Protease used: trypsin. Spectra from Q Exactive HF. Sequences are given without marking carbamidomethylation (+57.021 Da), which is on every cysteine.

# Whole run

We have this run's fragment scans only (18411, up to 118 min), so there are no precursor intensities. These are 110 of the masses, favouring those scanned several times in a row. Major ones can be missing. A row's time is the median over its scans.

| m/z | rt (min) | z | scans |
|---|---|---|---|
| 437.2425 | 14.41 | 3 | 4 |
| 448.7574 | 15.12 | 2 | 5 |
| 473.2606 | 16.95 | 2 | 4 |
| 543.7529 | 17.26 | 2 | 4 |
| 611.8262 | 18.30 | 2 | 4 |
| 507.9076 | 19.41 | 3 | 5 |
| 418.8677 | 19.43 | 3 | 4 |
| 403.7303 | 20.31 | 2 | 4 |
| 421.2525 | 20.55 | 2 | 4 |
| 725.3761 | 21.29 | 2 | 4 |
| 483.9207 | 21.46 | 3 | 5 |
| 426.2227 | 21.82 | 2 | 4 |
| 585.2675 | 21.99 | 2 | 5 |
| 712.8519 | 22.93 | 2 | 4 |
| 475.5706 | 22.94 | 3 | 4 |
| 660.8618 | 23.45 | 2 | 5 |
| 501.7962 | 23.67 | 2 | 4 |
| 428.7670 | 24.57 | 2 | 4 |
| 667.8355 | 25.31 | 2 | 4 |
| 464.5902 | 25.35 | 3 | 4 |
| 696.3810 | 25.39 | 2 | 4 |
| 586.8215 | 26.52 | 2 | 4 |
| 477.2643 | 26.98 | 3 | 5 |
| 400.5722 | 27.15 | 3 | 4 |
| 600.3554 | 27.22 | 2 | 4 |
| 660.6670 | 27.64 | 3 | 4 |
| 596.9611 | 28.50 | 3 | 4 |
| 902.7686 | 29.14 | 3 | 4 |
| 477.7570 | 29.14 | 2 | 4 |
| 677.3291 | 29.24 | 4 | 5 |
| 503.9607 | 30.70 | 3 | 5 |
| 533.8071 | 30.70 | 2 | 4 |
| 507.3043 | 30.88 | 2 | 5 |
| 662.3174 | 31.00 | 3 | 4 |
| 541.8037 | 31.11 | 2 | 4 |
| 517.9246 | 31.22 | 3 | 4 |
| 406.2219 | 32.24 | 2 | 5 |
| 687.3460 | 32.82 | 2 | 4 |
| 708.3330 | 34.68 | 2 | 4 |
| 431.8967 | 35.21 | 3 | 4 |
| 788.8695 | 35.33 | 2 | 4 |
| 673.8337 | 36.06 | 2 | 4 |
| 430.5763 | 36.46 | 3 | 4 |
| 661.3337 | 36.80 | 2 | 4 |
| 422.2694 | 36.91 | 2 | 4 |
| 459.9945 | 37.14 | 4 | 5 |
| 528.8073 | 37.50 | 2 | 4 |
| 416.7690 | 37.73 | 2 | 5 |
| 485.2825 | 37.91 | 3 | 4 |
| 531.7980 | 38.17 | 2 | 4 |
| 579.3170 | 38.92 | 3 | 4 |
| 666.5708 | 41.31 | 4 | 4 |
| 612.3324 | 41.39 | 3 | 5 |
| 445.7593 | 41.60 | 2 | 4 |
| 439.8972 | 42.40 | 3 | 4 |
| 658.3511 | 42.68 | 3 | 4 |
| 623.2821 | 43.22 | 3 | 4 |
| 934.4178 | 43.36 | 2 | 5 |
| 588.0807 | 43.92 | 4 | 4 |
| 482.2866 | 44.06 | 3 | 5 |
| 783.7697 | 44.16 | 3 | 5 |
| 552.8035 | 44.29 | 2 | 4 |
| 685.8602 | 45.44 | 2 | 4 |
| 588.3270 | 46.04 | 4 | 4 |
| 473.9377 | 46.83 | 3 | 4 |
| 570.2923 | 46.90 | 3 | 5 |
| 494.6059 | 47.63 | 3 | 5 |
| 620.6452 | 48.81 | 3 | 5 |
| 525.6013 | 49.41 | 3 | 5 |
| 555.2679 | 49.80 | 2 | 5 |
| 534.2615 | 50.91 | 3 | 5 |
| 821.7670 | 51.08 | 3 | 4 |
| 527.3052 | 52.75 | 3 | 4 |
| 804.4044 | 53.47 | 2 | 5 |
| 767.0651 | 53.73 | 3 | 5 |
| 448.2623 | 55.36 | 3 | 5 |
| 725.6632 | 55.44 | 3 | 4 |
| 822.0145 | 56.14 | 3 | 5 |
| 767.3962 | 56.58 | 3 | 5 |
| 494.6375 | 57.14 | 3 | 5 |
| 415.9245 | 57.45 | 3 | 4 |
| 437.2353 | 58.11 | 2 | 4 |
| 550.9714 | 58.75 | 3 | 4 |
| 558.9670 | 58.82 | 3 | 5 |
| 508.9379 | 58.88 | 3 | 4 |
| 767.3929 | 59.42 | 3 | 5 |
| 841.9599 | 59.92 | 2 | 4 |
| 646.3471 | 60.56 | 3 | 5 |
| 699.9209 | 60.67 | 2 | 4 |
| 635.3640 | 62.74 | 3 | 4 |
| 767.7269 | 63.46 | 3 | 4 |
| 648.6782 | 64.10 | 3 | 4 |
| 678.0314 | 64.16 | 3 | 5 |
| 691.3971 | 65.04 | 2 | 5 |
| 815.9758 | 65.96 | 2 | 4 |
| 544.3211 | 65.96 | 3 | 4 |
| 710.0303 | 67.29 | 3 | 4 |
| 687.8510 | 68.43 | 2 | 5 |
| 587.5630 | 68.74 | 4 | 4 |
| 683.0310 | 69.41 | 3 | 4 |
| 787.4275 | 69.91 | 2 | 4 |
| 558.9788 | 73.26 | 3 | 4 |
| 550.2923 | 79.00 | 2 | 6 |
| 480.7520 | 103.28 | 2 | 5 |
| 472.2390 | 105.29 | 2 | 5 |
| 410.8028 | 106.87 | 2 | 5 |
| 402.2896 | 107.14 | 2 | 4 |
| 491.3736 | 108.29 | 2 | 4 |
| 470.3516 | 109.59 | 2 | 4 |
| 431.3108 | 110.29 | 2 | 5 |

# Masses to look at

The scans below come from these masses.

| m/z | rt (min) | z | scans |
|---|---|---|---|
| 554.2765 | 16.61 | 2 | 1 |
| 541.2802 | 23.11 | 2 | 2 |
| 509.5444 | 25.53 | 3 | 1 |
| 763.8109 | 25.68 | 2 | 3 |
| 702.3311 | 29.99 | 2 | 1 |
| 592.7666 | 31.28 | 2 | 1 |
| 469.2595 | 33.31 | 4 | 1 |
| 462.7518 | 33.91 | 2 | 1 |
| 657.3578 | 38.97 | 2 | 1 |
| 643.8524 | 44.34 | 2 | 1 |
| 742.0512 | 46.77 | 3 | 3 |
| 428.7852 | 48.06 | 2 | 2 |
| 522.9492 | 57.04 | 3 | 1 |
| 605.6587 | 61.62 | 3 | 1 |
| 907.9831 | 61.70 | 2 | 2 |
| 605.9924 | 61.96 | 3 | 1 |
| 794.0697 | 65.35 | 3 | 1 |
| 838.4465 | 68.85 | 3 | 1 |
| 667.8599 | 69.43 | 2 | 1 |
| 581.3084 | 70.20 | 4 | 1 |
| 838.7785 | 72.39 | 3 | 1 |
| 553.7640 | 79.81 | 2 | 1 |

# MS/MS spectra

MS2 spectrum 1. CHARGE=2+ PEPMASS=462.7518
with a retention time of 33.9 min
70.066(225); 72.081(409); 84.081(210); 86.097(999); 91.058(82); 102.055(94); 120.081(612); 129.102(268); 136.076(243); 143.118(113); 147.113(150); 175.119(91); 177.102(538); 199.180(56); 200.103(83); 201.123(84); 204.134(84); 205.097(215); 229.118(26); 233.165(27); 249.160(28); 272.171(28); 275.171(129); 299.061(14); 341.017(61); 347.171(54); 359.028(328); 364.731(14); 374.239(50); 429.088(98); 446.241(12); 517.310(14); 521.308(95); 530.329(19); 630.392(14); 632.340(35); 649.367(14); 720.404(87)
Peak assignments: imm(F) (120.081), a2 (177.102), imm(V) (72.081), y1-H2O (129.102), b2 (205.097), imm(K-NH3) (84.081), y1 (147.113), y3 (275.171), y5 (521.308), y7 (720.404), y2 (204.134), internal AQ (200.103), internal FAQ (347.171), y4 (374.239), y6-NH3 (632.340), y6 (649.367), internal AQFV (446.241)
Assignment: GFAQFVAGK (confidence 99%)

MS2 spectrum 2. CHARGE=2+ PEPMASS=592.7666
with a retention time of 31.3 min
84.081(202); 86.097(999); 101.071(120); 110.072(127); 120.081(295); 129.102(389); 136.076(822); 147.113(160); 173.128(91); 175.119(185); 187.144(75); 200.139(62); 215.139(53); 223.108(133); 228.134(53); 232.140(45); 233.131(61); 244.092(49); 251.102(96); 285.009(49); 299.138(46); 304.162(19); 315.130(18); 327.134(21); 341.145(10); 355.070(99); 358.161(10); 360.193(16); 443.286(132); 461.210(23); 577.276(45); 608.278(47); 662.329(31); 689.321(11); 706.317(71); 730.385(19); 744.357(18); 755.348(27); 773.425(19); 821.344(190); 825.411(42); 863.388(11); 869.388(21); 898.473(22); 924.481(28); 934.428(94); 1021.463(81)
Peak assignments: imm(L/I) (86.097), imm(Y) (136.076), y6 (821.344), y1 (175.119), a2 (223.108), b2 (251.102), y7 (934.428), y8 (1021.463), y5 (706.317), y4 (577.276), y2 (304.162), internal IDE (358.161)
Assignment: YSIDECLER (confidence 99%)

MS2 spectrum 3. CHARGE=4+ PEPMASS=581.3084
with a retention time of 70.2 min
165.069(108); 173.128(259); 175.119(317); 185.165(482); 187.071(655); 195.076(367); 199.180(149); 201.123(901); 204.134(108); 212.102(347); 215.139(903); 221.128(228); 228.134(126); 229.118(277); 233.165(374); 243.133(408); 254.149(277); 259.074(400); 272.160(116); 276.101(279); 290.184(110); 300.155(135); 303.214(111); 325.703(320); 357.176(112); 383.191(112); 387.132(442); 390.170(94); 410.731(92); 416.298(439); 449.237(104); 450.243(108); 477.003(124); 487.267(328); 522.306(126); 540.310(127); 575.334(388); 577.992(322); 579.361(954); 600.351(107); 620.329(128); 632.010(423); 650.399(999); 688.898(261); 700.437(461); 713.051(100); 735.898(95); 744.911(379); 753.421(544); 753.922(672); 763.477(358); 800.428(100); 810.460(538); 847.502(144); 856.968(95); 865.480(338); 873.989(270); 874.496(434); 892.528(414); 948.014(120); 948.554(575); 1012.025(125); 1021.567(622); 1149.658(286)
Peak assignments: y5 (650.399), y4 (579.361), internal LE-CO (215.139), internal DL-CO (201.123), y12++ iso1 (753.922), b2 (187.071), y8 (1021.567), y12++ (753.421), y3 (416.298), y14++ iso1 (874.496), y15+++ (632.010), y7 (892.528), internal LE (243.133), y9++ (575.334), y12-NH3++ (744.911), y6 (763.477), y14-NH3++ (865.480), y5++ (325.703), y9 (1149.658), internal M(+15.99)Q (276.101), internal DL (229.118), y14++ (873.989), y11++ (688.898), b3 (300.155), y13+++ (540.310), internal NL (228.134), y16++ (1012.025), a3 (272.160), internal IEN (357.176), y2 (303.214), y4++ (290.184), internal LEM(+15.99) (390.170)
Assignment: ADLEM(+15.99)QIENLKEELAYLRK (confidence 99%)

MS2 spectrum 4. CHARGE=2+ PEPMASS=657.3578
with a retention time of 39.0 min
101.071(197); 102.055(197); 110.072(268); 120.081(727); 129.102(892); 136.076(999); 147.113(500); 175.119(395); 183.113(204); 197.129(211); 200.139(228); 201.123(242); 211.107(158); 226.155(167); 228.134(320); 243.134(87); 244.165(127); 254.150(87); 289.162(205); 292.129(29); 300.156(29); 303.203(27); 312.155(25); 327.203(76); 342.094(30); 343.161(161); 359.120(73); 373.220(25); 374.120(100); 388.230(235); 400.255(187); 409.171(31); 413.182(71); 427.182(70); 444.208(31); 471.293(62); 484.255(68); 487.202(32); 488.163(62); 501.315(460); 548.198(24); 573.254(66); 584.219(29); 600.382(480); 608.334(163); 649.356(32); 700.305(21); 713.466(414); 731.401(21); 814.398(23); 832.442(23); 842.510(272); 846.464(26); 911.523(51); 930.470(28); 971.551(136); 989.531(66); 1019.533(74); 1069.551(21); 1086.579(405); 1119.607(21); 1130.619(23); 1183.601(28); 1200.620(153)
Peak assignments: y5 (600.382), y4 (501.315), y6 (713.466), y9 (1086.579), y1 (175.119), b2 (228.134), y7 (842.510), a2 (200.139), y2 (289.162), imm(E) (102.055), b3 (343.161), b2-NH3 (211.107), y10 (1200.620), y8 (971.551), internal DEE (374.120), internal VIN (327.203), internal NDE (359.120), internal NDEE (488.163), internal DEEL (487.202), b5-NH3 (584.219), y10-NH3 (1183.601), y9-NH3 (1069.551)
Assignment: INDEELVVINR (confidence 98%)

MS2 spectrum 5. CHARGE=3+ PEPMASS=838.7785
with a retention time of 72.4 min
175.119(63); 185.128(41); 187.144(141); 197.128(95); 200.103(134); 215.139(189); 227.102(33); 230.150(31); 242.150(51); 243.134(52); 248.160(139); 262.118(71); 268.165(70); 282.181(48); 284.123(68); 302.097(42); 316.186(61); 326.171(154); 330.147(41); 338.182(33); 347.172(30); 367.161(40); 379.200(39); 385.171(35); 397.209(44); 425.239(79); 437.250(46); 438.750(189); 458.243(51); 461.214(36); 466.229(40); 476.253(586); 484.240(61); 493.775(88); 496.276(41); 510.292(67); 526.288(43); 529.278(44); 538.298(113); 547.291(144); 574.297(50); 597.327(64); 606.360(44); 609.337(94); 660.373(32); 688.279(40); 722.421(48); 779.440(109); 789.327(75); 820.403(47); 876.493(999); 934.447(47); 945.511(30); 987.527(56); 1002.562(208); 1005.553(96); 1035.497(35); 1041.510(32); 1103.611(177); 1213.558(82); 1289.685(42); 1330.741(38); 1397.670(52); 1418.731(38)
Peak assignments: y8 (876.493), y8++ (438.750), internal PVE (326.171), y4 (538.298), y7 (779.440), y5 (609.337), y9-H2O++ (493.775), internal PVEV (425.239), internal PGL (268.165), b5 (510.292), y1 (175.119), y9-NH3 (987.527), b14 (1397.670), internal GLA (242.150), y6 (722.421), b3 (282.181), y3 (437.250), internal PVEVT (526.288), internal EGD (302.097), y12 (1289.685), b2 (185.128), y13 (1418.731), y2 (338.182)
Assignment: ALPVEVTN(+0.98)GTLEGDIQPGLATVYR (confidence 85%) / ALPVEVTNGTLEGDIQPGLATVYR as its M+1 isotope (confidence 5%)

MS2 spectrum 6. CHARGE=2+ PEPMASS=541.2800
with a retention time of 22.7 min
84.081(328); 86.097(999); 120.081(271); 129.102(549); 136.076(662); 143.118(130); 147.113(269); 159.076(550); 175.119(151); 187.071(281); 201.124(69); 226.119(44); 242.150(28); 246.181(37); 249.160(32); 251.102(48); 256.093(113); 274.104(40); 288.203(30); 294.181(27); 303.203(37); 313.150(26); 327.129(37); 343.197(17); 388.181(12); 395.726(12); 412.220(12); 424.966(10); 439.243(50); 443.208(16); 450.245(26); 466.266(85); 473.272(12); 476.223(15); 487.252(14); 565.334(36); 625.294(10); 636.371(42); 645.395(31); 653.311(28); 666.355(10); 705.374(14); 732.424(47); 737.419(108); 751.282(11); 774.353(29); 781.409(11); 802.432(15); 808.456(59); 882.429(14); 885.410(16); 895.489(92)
Peak assignments: imm(Y) (136.076), a2 (159.076), y1-H2O (129.102), imm(K-NH3) (84.081), b2 (187.071), y1 (147.113), b3-H2O (256.093), y7 (737.419), y9 (895.489), y4 (466.266), y8 (808.456), y9-H2O++ (439.243), y6 (636.371), b3 (274.104), y3 (303.203), b4-H2O (327.129), y2 (246.181), y5 (565.334), internal ATAV (343.197), y8-H2O++ (395.726)
Assignment: DASATAVYGVK (confidence 99%)

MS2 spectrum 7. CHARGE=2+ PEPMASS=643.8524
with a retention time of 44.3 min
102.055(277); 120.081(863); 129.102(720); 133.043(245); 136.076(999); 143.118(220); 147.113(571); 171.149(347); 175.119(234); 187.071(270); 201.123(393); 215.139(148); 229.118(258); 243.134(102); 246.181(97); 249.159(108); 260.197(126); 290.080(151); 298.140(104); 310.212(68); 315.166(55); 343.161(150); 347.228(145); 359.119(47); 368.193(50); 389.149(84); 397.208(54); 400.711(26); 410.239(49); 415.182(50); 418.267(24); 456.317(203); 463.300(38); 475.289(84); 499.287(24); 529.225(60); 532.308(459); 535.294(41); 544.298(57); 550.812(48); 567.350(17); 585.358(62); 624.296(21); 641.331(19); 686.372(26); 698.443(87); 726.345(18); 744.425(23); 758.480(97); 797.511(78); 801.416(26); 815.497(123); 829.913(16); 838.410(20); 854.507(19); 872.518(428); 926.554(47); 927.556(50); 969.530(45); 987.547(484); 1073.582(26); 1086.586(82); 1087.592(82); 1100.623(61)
Peak assignments: y1-H2O (129.102), y1 (147.113), y11 (987.547), y6 (532.308), y10 (872.518), b2 (187.071), internal IDGG (343.161), y3 (347.228), y2 (260.197), y9 (815.497), y8 (758.480), y5 (475.289), y12 (1100.623), b6 (529.225), b4 (415.182), y11-H2O (969.530), y4 (418.267), b7-H2O (624.296), y10-H2O (854.507)
Assignment: ADIDGGLIGGASLK (confidence 99%)

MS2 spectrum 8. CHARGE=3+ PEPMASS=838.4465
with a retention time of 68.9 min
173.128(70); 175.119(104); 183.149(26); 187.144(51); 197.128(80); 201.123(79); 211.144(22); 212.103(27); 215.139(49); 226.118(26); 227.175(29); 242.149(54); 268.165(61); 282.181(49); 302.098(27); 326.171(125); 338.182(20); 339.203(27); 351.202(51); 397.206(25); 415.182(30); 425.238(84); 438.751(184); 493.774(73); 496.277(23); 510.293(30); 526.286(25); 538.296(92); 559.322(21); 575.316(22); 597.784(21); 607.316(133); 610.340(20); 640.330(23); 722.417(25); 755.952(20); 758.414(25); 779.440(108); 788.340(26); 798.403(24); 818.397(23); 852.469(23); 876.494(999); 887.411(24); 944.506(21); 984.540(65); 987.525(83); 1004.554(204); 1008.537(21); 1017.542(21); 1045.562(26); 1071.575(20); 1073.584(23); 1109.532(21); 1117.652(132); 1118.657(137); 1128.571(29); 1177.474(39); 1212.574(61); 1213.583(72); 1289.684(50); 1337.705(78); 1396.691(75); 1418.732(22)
Relative to scan 5, the neutral mass is about 1.00 Da lighter. The peaks in common include scan 5's y2, y4, y6, y7, y8, y8++, y12 and y13. Moved by the same mass: scan 5's b14 to 1396.691.
Peak assignments: y8 (876.494), y9 (1004.554), y8++ (438.751), internal PVE (326.171), y7 (779.440), y1 (175.119), y4 (538.296), internal PVEV (425.238), y9-NH3 (987.525), internal PV (197.128), internal VT (201.123), b14 (1396.691), y9-H2O++ (493.774), internal VT-CO (173.128), internal PGL (268.165), internal IQ (242.149), internal TL-CO (187.144), y12 (1289.684), b3 (282.181), internal TL (215.139), b5 (510.293), internal LEGD (415.182), internal IQP (339.203), internal EGD (302.098), internal LP-CO (183.149), internal QP (226.118), internal PVEVT (526.286), y6 (722.417), internal PVEVTN (640.330), internal LP (211.144), y13 (1418.732), y10++ (559.322), y2 (338.182)
Assignment: ALPVEVTNGTLEGDIQPGLATVYR (confidence 99%)

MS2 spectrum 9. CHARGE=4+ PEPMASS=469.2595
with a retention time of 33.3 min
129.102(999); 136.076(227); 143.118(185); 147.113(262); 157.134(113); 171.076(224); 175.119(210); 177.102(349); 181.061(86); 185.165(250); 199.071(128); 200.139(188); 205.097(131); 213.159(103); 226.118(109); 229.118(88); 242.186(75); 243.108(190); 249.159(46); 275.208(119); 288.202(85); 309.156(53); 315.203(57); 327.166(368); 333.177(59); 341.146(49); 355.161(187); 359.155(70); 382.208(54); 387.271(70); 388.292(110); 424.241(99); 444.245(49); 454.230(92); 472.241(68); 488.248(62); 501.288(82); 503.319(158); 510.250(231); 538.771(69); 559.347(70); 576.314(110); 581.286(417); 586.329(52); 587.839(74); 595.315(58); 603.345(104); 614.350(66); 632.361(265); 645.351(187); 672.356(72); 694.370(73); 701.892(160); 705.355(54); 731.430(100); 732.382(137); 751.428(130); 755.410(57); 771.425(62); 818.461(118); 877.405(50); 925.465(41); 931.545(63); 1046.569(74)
Peak assignments: y1-H2O (129.102), y5 (632.361), y1 (147.113), y11++ (645.351), b4-H2O (355.161), y12++ (701.892), y4 (503.319), y13++ (751.428), b2-H2O (199.071), y2 (275.208), y7 (818.461), y3 (388.292), y6 (731.430), b5-H2O (454.230), y13+++ (501.288), y10++ (587.839), y9 (1046.569), internal DKD (359.155), b5 (472.241), y5-H2O (614.350), y8 (931.545), a5 (444.245), b9-H2O (925.465)
Assignment: ESGVVLDKDLSVEDLKK (confidence 99%)

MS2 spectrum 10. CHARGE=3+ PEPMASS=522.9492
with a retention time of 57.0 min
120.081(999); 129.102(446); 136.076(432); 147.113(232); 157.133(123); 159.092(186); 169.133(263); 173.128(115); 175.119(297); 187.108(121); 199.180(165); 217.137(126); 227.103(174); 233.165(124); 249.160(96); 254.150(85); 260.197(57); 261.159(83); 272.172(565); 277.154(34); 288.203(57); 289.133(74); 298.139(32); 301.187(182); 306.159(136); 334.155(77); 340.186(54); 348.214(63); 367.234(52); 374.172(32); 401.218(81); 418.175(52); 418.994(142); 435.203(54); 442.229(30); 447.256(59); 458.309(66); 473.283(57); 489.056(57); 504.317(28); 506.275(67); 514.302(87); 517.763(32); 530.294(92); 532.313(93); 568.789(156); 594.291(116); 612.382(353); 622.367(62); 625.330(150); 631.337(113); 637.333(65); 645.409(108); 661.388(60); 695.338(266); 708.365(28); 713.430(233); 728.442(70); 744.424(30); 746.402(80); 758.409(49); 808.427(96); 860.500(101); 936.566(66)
Peak assignments: imm(F) (120.081), y1-H2O (129.102), y6 (695.338), y1 (147.113), y5 (594.291), y6-CH4SO (631.337), y7 (808.427), b5 (532.313), y5-CH4SO (530.294), b5-H2O (514.302), y5-NH3++ (289.133), internal PEI (340.186), b4-H2O (367.234), b7 (758.409), y9++ (517.763), internal FPE (374.172), y7-CH4SO (744.424), a5 (504.317)
Assignment: LGITFPEITAM(+15.99)QTK as its M+1 isotope (confidence 75%)

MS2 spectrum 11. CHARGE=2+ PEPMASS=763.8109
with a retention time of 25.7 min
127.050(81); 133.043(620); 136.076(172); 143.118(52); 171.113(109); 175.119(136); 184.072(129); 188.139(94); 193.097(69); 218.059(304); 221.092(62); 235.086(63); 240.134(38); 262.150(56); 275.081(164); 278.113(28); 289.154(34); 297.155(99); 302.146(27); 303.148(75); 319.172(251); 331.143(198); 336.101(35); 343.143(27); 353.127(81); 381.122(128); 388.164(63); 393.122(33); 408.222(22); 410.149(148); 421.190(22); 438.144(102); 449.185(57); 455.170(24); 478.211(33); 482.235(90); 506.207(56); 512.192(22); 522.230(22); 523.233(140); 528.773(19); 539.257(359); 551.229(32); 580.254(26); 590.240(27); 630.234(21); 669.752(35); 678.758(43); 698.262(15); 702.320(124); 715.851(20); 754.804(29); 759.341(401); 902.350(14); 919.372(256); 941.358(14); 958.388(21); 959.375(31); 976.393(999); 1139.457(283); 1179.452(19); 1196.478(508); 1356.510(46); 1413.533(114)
Peak assignments: y9 (976.393), imm(C(cam)) (133.043), y11 (1196.478), y7 (759.341), y5 (539.257), internal GC (218.059), y10 (1139.457), y8 (919.372), y3 (319.172), b3 (331.143), imm(Y) (136.076), internal GCG (275.081), a5 (523.233), y1 (175.119), internal CGY (381.122), y6 (702.320), y13 (1413.533), b2 (171.113), internal GCGY (438.144), y4 (482.235), a3 (303.148), internal GY-CO (193.097), b4 (388.164), internal GY (221.092), y2 (262.150), a2 (143.118), y12 (1356.510), y12++ (678.758), y12-H2O++ (669.752), b5 (551.229), y9-NH3 (959.375), prec-H2O++ (754.804), internal GYG (278.113), b6-H2O (590.240), y3-NH3 (302.146), y5-NH3 (522.230), y9-H2O (958.388), y11-NH3 (1179.452), y13-H2O++ (698.262), y8-NH3 (902.350)
Assignment: LGCGYGCGYGYGSR (confidence 99%)

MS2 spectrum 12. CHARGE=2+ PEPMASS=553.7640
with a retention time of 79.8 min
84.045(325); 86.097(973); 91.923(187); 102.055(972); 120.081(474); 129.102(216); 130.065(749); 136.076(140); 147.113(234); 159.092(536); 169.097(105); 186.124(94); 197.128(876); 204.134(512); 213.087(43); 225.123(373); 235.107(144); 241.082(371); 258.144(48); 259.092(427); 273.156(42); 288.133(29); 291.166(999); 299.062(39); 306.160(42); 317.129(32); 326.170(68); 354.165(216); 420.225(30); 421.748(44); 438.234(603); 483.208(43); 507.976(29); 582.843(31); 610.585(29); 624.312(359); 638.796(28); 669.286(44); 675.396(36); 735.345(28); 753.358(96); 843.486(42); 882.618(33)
Peak assignments: y3 (291.166), imm(L/I) (86.097), imm(E) (102.055), a2 (197.128), y4 (438.234), imm(W) (159.092), y2 (204.134), imm(F) (120.081), internal EE (259.092), b2 (225.123), internal EE-H2O (241.082), y5 (624.312), a1 (84.045), y1 (147.113), b3 (354.165), y1-H2O (129.102), internal FS (235.107), y6 (753.358), y2-H2O (186.124), a3 (326.170), b5 (669.286), b4 (483.208), y3-H2O (273.156), y4-H2O (420.225), y6-H2O (735.345)
Assignment: (-17.03)-QLEEWFSGK (confidence 99%)

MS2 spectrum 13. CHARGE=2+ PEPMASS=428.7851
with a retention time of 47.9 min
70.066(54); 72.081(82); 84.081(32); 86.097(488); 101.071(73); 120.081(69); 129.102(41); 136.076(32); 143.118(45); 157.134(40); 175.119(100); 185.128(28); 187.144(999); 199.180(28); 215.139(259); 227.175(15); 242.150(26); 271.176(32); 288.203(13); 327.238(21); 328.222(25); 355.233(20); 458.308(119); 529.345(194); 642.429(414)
Peak assignments: a2 (187.144), imm(L/I) (86.097), y5 (642.429), b2 (215.139), y4 (529.345), y1 (175.119), imm(Q) (101.071), y2-NH3 (271.176), internal LL-CO (199.180), internal LQ (242.150), b3 (328.222), internal LLQ (355.233), internal LL (227.175), y2 (288.203)
Assignment: TLLQLLR (confidence 25%) / TIIQLLR (confidence 25%) / TLLQILR (confidence 25%)

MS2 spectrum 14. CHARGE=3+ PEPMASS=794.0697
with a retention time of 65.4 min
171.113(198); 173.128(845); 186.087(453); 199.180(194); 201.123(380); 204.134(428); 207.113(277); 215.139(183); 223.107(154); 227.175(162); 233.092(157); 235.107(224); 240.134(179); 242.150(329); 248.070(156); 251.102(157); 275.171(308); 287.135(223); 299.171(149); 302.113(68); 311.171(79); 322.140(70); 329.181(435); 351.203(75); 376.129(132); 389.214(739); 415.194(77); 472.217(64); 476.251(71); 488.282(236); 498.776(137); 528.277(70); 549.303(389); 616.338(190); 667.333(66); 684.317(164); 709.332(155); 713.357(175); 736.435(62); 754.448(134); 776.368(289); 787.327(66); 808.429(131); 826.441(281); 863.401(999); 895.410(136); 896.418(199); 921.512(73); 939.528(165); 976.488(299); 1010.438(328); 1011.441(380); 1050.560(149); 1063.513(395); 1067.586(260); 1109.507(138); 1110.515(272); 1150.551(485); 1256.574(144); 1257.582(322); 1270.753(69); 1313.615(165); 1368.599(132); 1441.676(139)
Peak assignments: y8 (863.401), internal SL-CO (173.128), y4 (389.214), y11 (1150.551), b2 (186.087), y2 (204.134), y10 (1063.513), internal SL (201.123), internal QL (242.150), y3 (275.171), y9 (976.488), y7 (776.368), b8 (826.441), internal AY-CO (207.113), b11 (1067.586), y5 (488.282), internal AY (235.107), b3 (287.135), internal LG (171.113), internal LL-CO (199.180), y6 (616.338), b7 (713.357), b9 (939.528), y12 (1313.615), y13-NH3++ (684.317), internal LL (227.175), internal YS-H2O (233.092), internal YS (251.102), internal SC (248.070), internal YS-CO (223.107), b11-NH3 (1050.560), y14 (1441.676), internal SCQ (376.129), b8-H2O (808.429), internal QTGQ (415.194), b9-H2O (921.512), internal AYS (322.140), b5 (472.217)
Assignment: GQTGQQLLLGAYSSLSCQVNAGK (confidence 99%)

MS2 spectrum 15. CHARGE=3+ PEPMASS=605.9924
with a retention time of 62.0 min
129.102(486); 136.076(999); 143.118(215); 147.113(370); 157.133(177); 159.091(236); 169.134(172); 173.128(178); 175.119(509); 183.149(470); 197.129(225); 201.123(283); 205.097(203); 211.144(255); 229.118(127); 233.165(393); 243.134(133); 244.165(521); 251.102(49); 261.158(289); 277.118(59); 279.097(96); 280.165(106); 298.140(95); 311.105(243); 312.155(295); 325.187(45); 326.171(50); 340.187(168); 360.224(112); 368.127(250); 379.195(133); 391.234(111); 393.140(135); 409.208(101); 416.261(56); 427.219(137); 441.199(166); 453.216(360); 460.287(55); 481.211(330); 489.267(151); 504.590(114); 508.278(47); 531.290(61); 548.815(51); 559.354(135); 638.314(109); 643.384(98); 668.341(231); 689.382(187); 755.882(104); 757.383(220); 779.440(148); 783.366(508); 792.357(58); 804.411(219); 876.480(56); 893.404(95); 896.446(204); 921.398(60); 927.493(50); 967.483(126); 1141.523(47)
Peak assignments: y1-H2O (129.102), a2 (233.165), y1 (147.113), b2 (261.158), y7 (804.411), y6 (689.382), y4 (489.267), y3 (360.224)
Assignment: IFPIESPNIDSIEVNK as its M+1 isotope (confidence 85%)

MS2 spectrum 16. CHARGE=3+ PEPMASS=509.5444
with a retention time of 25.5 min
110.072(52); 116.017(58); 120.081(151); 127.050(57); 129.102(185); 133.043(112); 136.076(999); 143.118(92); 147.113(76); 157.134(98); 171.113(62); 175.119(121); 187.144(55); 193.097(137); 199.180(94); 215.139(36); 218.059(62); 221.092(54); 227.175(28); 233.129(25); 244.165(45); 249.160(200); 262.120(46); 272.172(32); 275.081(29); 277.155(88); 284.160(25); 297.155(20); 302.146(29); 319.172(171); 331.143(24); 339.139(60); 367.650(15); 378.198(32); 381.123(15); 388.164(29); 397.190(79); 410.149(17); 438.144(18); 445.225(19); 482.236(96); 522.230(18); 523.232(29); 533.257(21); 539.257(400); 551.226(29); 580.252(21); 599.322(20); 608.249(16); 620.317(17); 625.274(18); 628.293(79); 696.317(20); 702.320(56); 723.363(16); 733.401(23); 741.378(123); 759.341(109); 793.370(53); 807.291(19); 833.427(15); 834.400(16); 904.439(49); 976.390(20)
The same neutral mass as scan 11, at another charge and at about the same time. The peaks in common include scan 11's b5, y1, y3, y4, y5, y6, y7 and y9.
Peak assignments: imm(Y) (136.076), y5 (539.257), y3 (319.172), internal GY-CO (193.097), y1 (175.119), imm(C(cam)) (133.043), y7 (759.341), y4 (482.236), a2 (143.118), b2 (171.113), internal GC (218.059), y6 (702.320), internal GY (221.092), internal GCG (275.081), y3-NH3 (302.146), a5 (523.232), b4 (388.164), b5 (551.226), b3 (331.143), a6 (580.252), y9 (976.390), b8-H2O (807.291), y5-NH3 (522.230), internal GCGY (438.144), b6 (608.249), internal CGY (381.123)
Assignment: LGCGYGCGYGYGSR (confidence 99%)

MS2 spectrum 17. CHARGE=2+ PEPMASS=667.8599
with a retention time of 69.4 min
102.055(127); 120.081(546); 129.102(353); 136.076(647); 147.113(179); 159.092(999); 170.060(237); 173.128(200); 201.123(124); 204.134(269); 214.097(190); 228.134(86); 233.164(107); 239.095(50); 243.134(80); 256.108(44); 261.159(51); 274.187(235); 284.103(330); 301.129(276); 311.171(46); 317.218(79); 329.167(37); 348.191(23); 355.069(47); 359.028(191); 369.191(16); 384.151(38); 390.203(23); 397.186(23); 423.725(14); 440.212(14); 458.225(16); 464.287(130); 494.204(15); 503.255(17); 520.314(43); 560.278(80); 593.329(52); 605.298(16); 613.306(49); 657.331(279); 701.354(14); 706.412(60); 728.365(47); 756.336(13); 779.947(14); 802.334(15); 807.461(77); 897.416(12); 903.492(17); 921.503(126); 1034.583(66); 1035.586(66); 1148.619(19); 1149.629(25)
Peak assignments: imm(W) (159.092), imm(F) (120.081), y1-H2O (129.102), b2-NH3 (284.103), b2 (301.129), y2 (204.134), y1 (147.113), y4 (464.287), imm(E) (102.055), y8 (921.503), internal FL-CO (233.164), internal NI (228.134), internal LE (243.134), y3 (317.218), y7 (807.461), y9 iso1 (1035.586), y9 (1034.583), y6 (706.412), y5 (593.329), internal FL (261.159), internal LEF (390.203), b3-NH3 (397.186), y8-H2O (903.492), internal NTLE (458.225)
Assignment: WNINTLEFLGK (confidence 50%) / WNINTLEFIGK (confidence 50%)

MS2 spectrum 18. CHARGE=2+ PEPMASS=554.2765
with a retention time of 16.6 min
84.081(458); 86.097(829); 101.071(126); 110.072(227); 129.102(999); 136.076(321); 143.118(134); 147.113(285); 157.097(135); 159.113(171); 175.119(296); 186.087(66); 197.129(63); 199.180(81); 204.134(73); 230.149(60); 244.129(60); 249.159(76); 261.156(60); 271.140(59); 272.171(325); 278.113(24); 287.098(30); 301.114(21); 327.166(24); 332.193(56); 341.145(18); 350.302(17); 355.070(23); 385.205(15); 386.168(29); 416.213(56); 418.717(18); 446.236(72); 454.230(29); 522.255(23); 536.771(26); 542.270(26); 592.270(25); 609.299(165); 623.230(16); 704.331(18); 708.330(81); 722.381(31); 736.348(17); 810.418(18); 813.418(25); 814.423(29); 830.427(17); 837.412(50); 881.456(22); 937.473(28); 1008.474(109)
Peak assignments: a2 (129.102), imm(L/I) (86.097), imm(K-NH3) (84.081), imm(Y) (136.076), y1 (147.113), y5 (609.299), b2 (157.097), y9 (1008.474), y4 (446.236), internal NA (186.087), y2 (261.156), y2-NH3 (244.129), b3 (271.140), y3 (332.193), y7 (837.412), y6 (722.381), internal GND (287.098), b4 (386.168), y5-NH3 (592.270), internal YN (278.113)
Assignment: VGNDIYNANK (confidence 99%)

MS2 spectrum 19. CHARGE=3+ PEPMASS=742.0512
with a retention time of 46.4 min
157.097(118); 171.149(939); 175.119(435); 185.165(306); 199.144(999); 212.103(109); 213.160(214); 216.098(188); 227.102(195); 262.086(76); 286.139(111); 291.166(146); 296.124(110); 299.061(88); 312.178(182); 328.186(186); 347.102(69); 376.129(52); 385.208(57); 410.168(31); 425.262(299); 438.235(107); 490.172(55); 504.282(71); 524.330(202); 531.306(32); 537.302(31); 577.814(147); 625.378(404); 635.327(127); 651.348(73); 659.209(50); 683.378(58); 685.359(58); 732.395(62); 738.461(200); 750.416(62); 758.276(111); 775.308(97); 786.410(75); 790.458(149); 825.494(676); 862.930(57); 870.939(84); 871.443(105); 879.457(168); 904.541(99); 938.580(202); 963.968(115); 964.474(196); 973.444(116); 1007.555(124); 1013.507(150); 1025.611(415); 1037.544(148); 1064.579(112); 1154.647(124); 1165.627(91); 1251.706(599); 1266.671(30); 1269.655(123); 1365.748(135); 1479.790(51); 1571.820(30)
Peak assignments: b2 (199.144), a2 (171.149), y7 (825.494), y11 (1251.706), y1 (175.119), y9 (1025.611), y5 (625.378), internal VL-CO (185.165), y3 (425.262), internal VL (213.160), y8 (938.580), y4 (524.330), y6 (738.461), y17++ iso1 (964.474), internal PE (227.102), internal TN (216.098), y2 (312.178), y18++ (1013.507), y12 (1365.748), y10 (1154.647), internal VG (157.097), b9 (973.444), y17++ (963.968), internal VGE (286.139), internal NP (212.103), y15++ iso1 (871.443), y15++ (870.939), internal CT (262.086), internal GEC (347.102), y12++ (683.378), internal VVGE (385.208), internal CTNN (490.172), internal CTN (376.129), y13 (1479.790)
Assignment: VVVGECTNNPESISLTVLHR (confidence 99%)

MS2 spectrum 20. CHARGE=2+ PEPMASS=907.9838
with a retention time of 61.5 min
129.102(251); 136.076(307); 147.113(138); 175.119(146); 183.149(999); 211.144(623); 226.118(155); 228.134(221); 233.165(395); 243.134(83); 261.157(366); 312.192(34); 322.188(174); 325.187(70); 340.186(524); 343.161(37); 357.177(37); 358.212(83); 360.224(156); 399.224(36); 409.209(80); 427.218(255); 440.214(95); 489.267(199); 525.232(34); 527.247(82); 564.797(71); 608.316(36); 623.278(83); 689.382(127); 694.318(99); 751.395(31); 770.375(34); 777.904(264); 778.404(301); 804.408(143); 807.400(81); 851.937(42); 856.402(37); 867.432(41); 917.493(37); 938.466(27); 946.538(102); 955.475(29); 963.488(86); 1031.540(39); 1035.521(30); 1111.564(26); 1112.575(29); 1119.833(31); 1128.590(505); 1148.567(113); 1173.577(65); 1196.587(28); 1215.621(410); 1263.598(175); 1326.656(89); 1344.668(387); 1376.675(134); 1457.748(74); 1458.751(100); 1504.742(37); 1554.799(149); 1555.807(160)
Peak assignments: internal PIE (340.186), y10 (1128.590), y11 (1215.621), a2 (233.165), y12 (1344.668), b2 (261.157), y14++ iso1 (778.404), y14++ (777.904), internal PIES (427.218), y1-H2O (129.102), y4 (489.267), b14 iso1 (1555.807), y3 (360.224), b14 (1554.799), y7 (804.408), y1 (147.113), y6 (689.382), y13 iso1 (1458.751), internal PNID (440.214), y12-H2O (1326.656), b3 (358.212), internal PNIDS (527.247), y13 (1457.748), y10++ (564.797), internal PNI (325.187), y9 (1031.540), y8 (917.493), internal NID (343.161), y11++ (608.316), y10-NH3 iso1 (1112.575), b11-NH3 (1196.587), y10-NH3 (1111.564)
Assignment: IFPIESPNIDSIEVNK (confidence 99%)

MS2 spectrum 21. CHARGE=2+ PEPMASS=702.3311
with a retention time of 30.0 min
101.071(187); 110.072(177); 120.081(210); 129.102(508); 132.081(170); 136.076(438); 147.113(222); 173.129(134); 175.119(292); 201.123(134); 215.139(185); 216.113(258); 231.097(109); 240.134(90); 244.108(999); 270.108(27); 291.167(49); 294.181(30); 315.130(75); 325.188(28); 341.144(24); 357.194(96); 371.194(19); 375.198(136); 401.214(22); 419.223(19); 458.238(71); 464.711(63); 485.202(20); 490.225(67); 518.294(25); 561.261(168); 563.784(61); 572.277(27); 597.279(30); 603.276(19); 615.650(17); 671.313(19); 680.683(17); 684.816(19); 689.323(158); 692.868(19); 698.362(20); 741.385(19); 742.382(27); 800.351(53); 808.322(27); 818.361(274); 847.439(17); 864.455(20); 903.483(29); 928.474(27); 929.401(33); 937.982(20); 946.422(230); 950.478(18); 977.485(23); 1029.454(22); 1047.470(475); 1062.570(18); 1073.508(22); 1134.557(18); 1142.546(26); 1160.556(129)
Peak assignments: b2 (244.108), y9 (1047.470), y1 (175.119), y7 (818.361), a2 (216.113), y8 (946.422), imm(Q) (101.071), internal LT (215.139), y5 (561.261), y6 (689.323), y3 (375.198), y10 (1160.556), b3 (357.194), internal QAD (315.130), b4 (458.238), y4 (490.225), y8-H2O++ (464.711), y7-H2O (800.351), y8-NH3 (929.401), y10-H2O (1142.546), b9 (1029.454), y6-H2O (671.313)
Assignment: GWLTQEQADEAR (confidence 99%)

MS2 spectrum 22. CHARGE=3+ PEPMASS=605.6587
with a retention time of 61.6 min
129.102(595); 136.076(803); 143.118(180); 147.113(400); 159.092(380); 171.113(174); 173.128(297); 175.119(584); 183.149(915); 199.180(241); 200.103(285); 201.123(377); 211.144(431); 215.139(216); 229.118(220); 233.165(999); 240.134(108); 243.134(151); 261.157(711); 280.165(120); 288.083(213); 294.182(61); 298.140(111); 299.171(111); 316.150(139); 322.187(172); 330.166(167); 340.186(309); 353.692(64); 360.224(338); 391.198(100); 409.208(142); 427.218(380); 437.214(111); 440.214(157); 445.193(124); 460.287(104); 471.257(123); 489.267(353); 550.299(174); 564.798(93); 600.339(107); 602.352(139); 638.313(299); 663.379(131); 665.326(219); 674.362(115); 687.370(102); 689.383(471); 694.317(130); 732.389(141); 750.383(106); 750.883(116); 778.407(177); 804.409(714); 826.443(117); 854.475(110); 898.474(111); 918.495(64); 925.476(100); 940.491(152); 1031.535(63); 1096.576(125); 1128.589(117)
The same neutral mass as scan 20, in a different charge state and at about the same time. Shared peaks include that scan's y1, y3, y4, y6, y7, y9, y10 and y10++.
Peak assignments: a2 (233.165), y7 (804.409), b2 (261.157), y1-H2O (129.102), y6 (689.383), y1 (147.113), internal PIES (427.218), y4 (489.267), y3 (360.224), internal PIE (340.186), internal PIESPN (638.313), internal IES (330.166), internal PNID (440.214), internal IDS (316.150), y5 (602.352), internal DSIE (445.193), y4-H2O (471.257), y10 (1128.589), b8 (898.474), internal IDS-H2O (298.140), b5 (600.339), b6 (687.370), y10++ (564.798), y9 (1031.535)
Assignment: IFPIESPNIDSIEVNK (confidence 99%)

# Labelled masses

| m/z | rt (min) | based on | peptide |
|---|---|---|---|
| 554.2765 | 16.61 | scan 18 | VGNDIYNANK |
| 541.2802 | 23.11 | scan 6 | DASATAVYGVK |
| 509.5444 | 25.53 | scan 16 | LGCGYGCGYGYGSR |
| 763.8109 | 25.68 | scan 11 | LGCGYGCGYGYGSR |
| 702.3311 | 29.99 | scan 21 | GWLTQEQADEAR |
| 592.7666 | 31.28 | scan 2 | YSIDECLER |
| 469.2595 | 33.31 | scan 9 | ESGVVLDKDLSVEDLKK |
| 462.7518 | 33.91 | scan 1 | GFAQFVAGK |
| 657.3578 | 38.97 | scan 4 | INDEELVVINR |
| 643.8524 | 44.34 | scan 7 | ADIDGGLIGGASLK |
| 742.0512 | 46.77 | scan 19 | VVVGECTNNPESISLTVLHR |
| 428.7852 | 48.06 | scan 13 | TLLQLLR (only a guess) |
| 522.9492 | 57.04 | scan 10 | LGITFPEITAM(+15.99)QTK as its M+1 isotope (uncertain) |
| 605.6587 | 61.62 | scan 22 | IFPIESPNIDSIEVNK |
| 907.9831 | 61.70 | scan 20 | IFPIESPNIDSIEVNK |
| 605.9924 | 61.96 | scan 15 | IFPIESPNIDSIEVNK as its M+1 isotope |
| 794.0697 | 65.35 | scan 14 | GQTGQQLLLGAYSSLSCQVNAGK |
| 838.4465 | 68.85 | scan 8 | ALPVEVTNGTLEGDIQPGLATVYR |
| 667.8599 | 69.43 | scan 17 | WNINTLEFLGK (I or L uncertain) |
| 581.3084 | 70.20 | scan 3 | ADLEM(+15.99)QIENLKEELAYLRK |
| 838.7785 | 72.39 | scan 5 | ALPVEVTN(+0.98)GTLEGDIQPGLATVYR |
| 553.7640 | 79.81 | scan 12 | (-17.03)-QLEEWFSGK |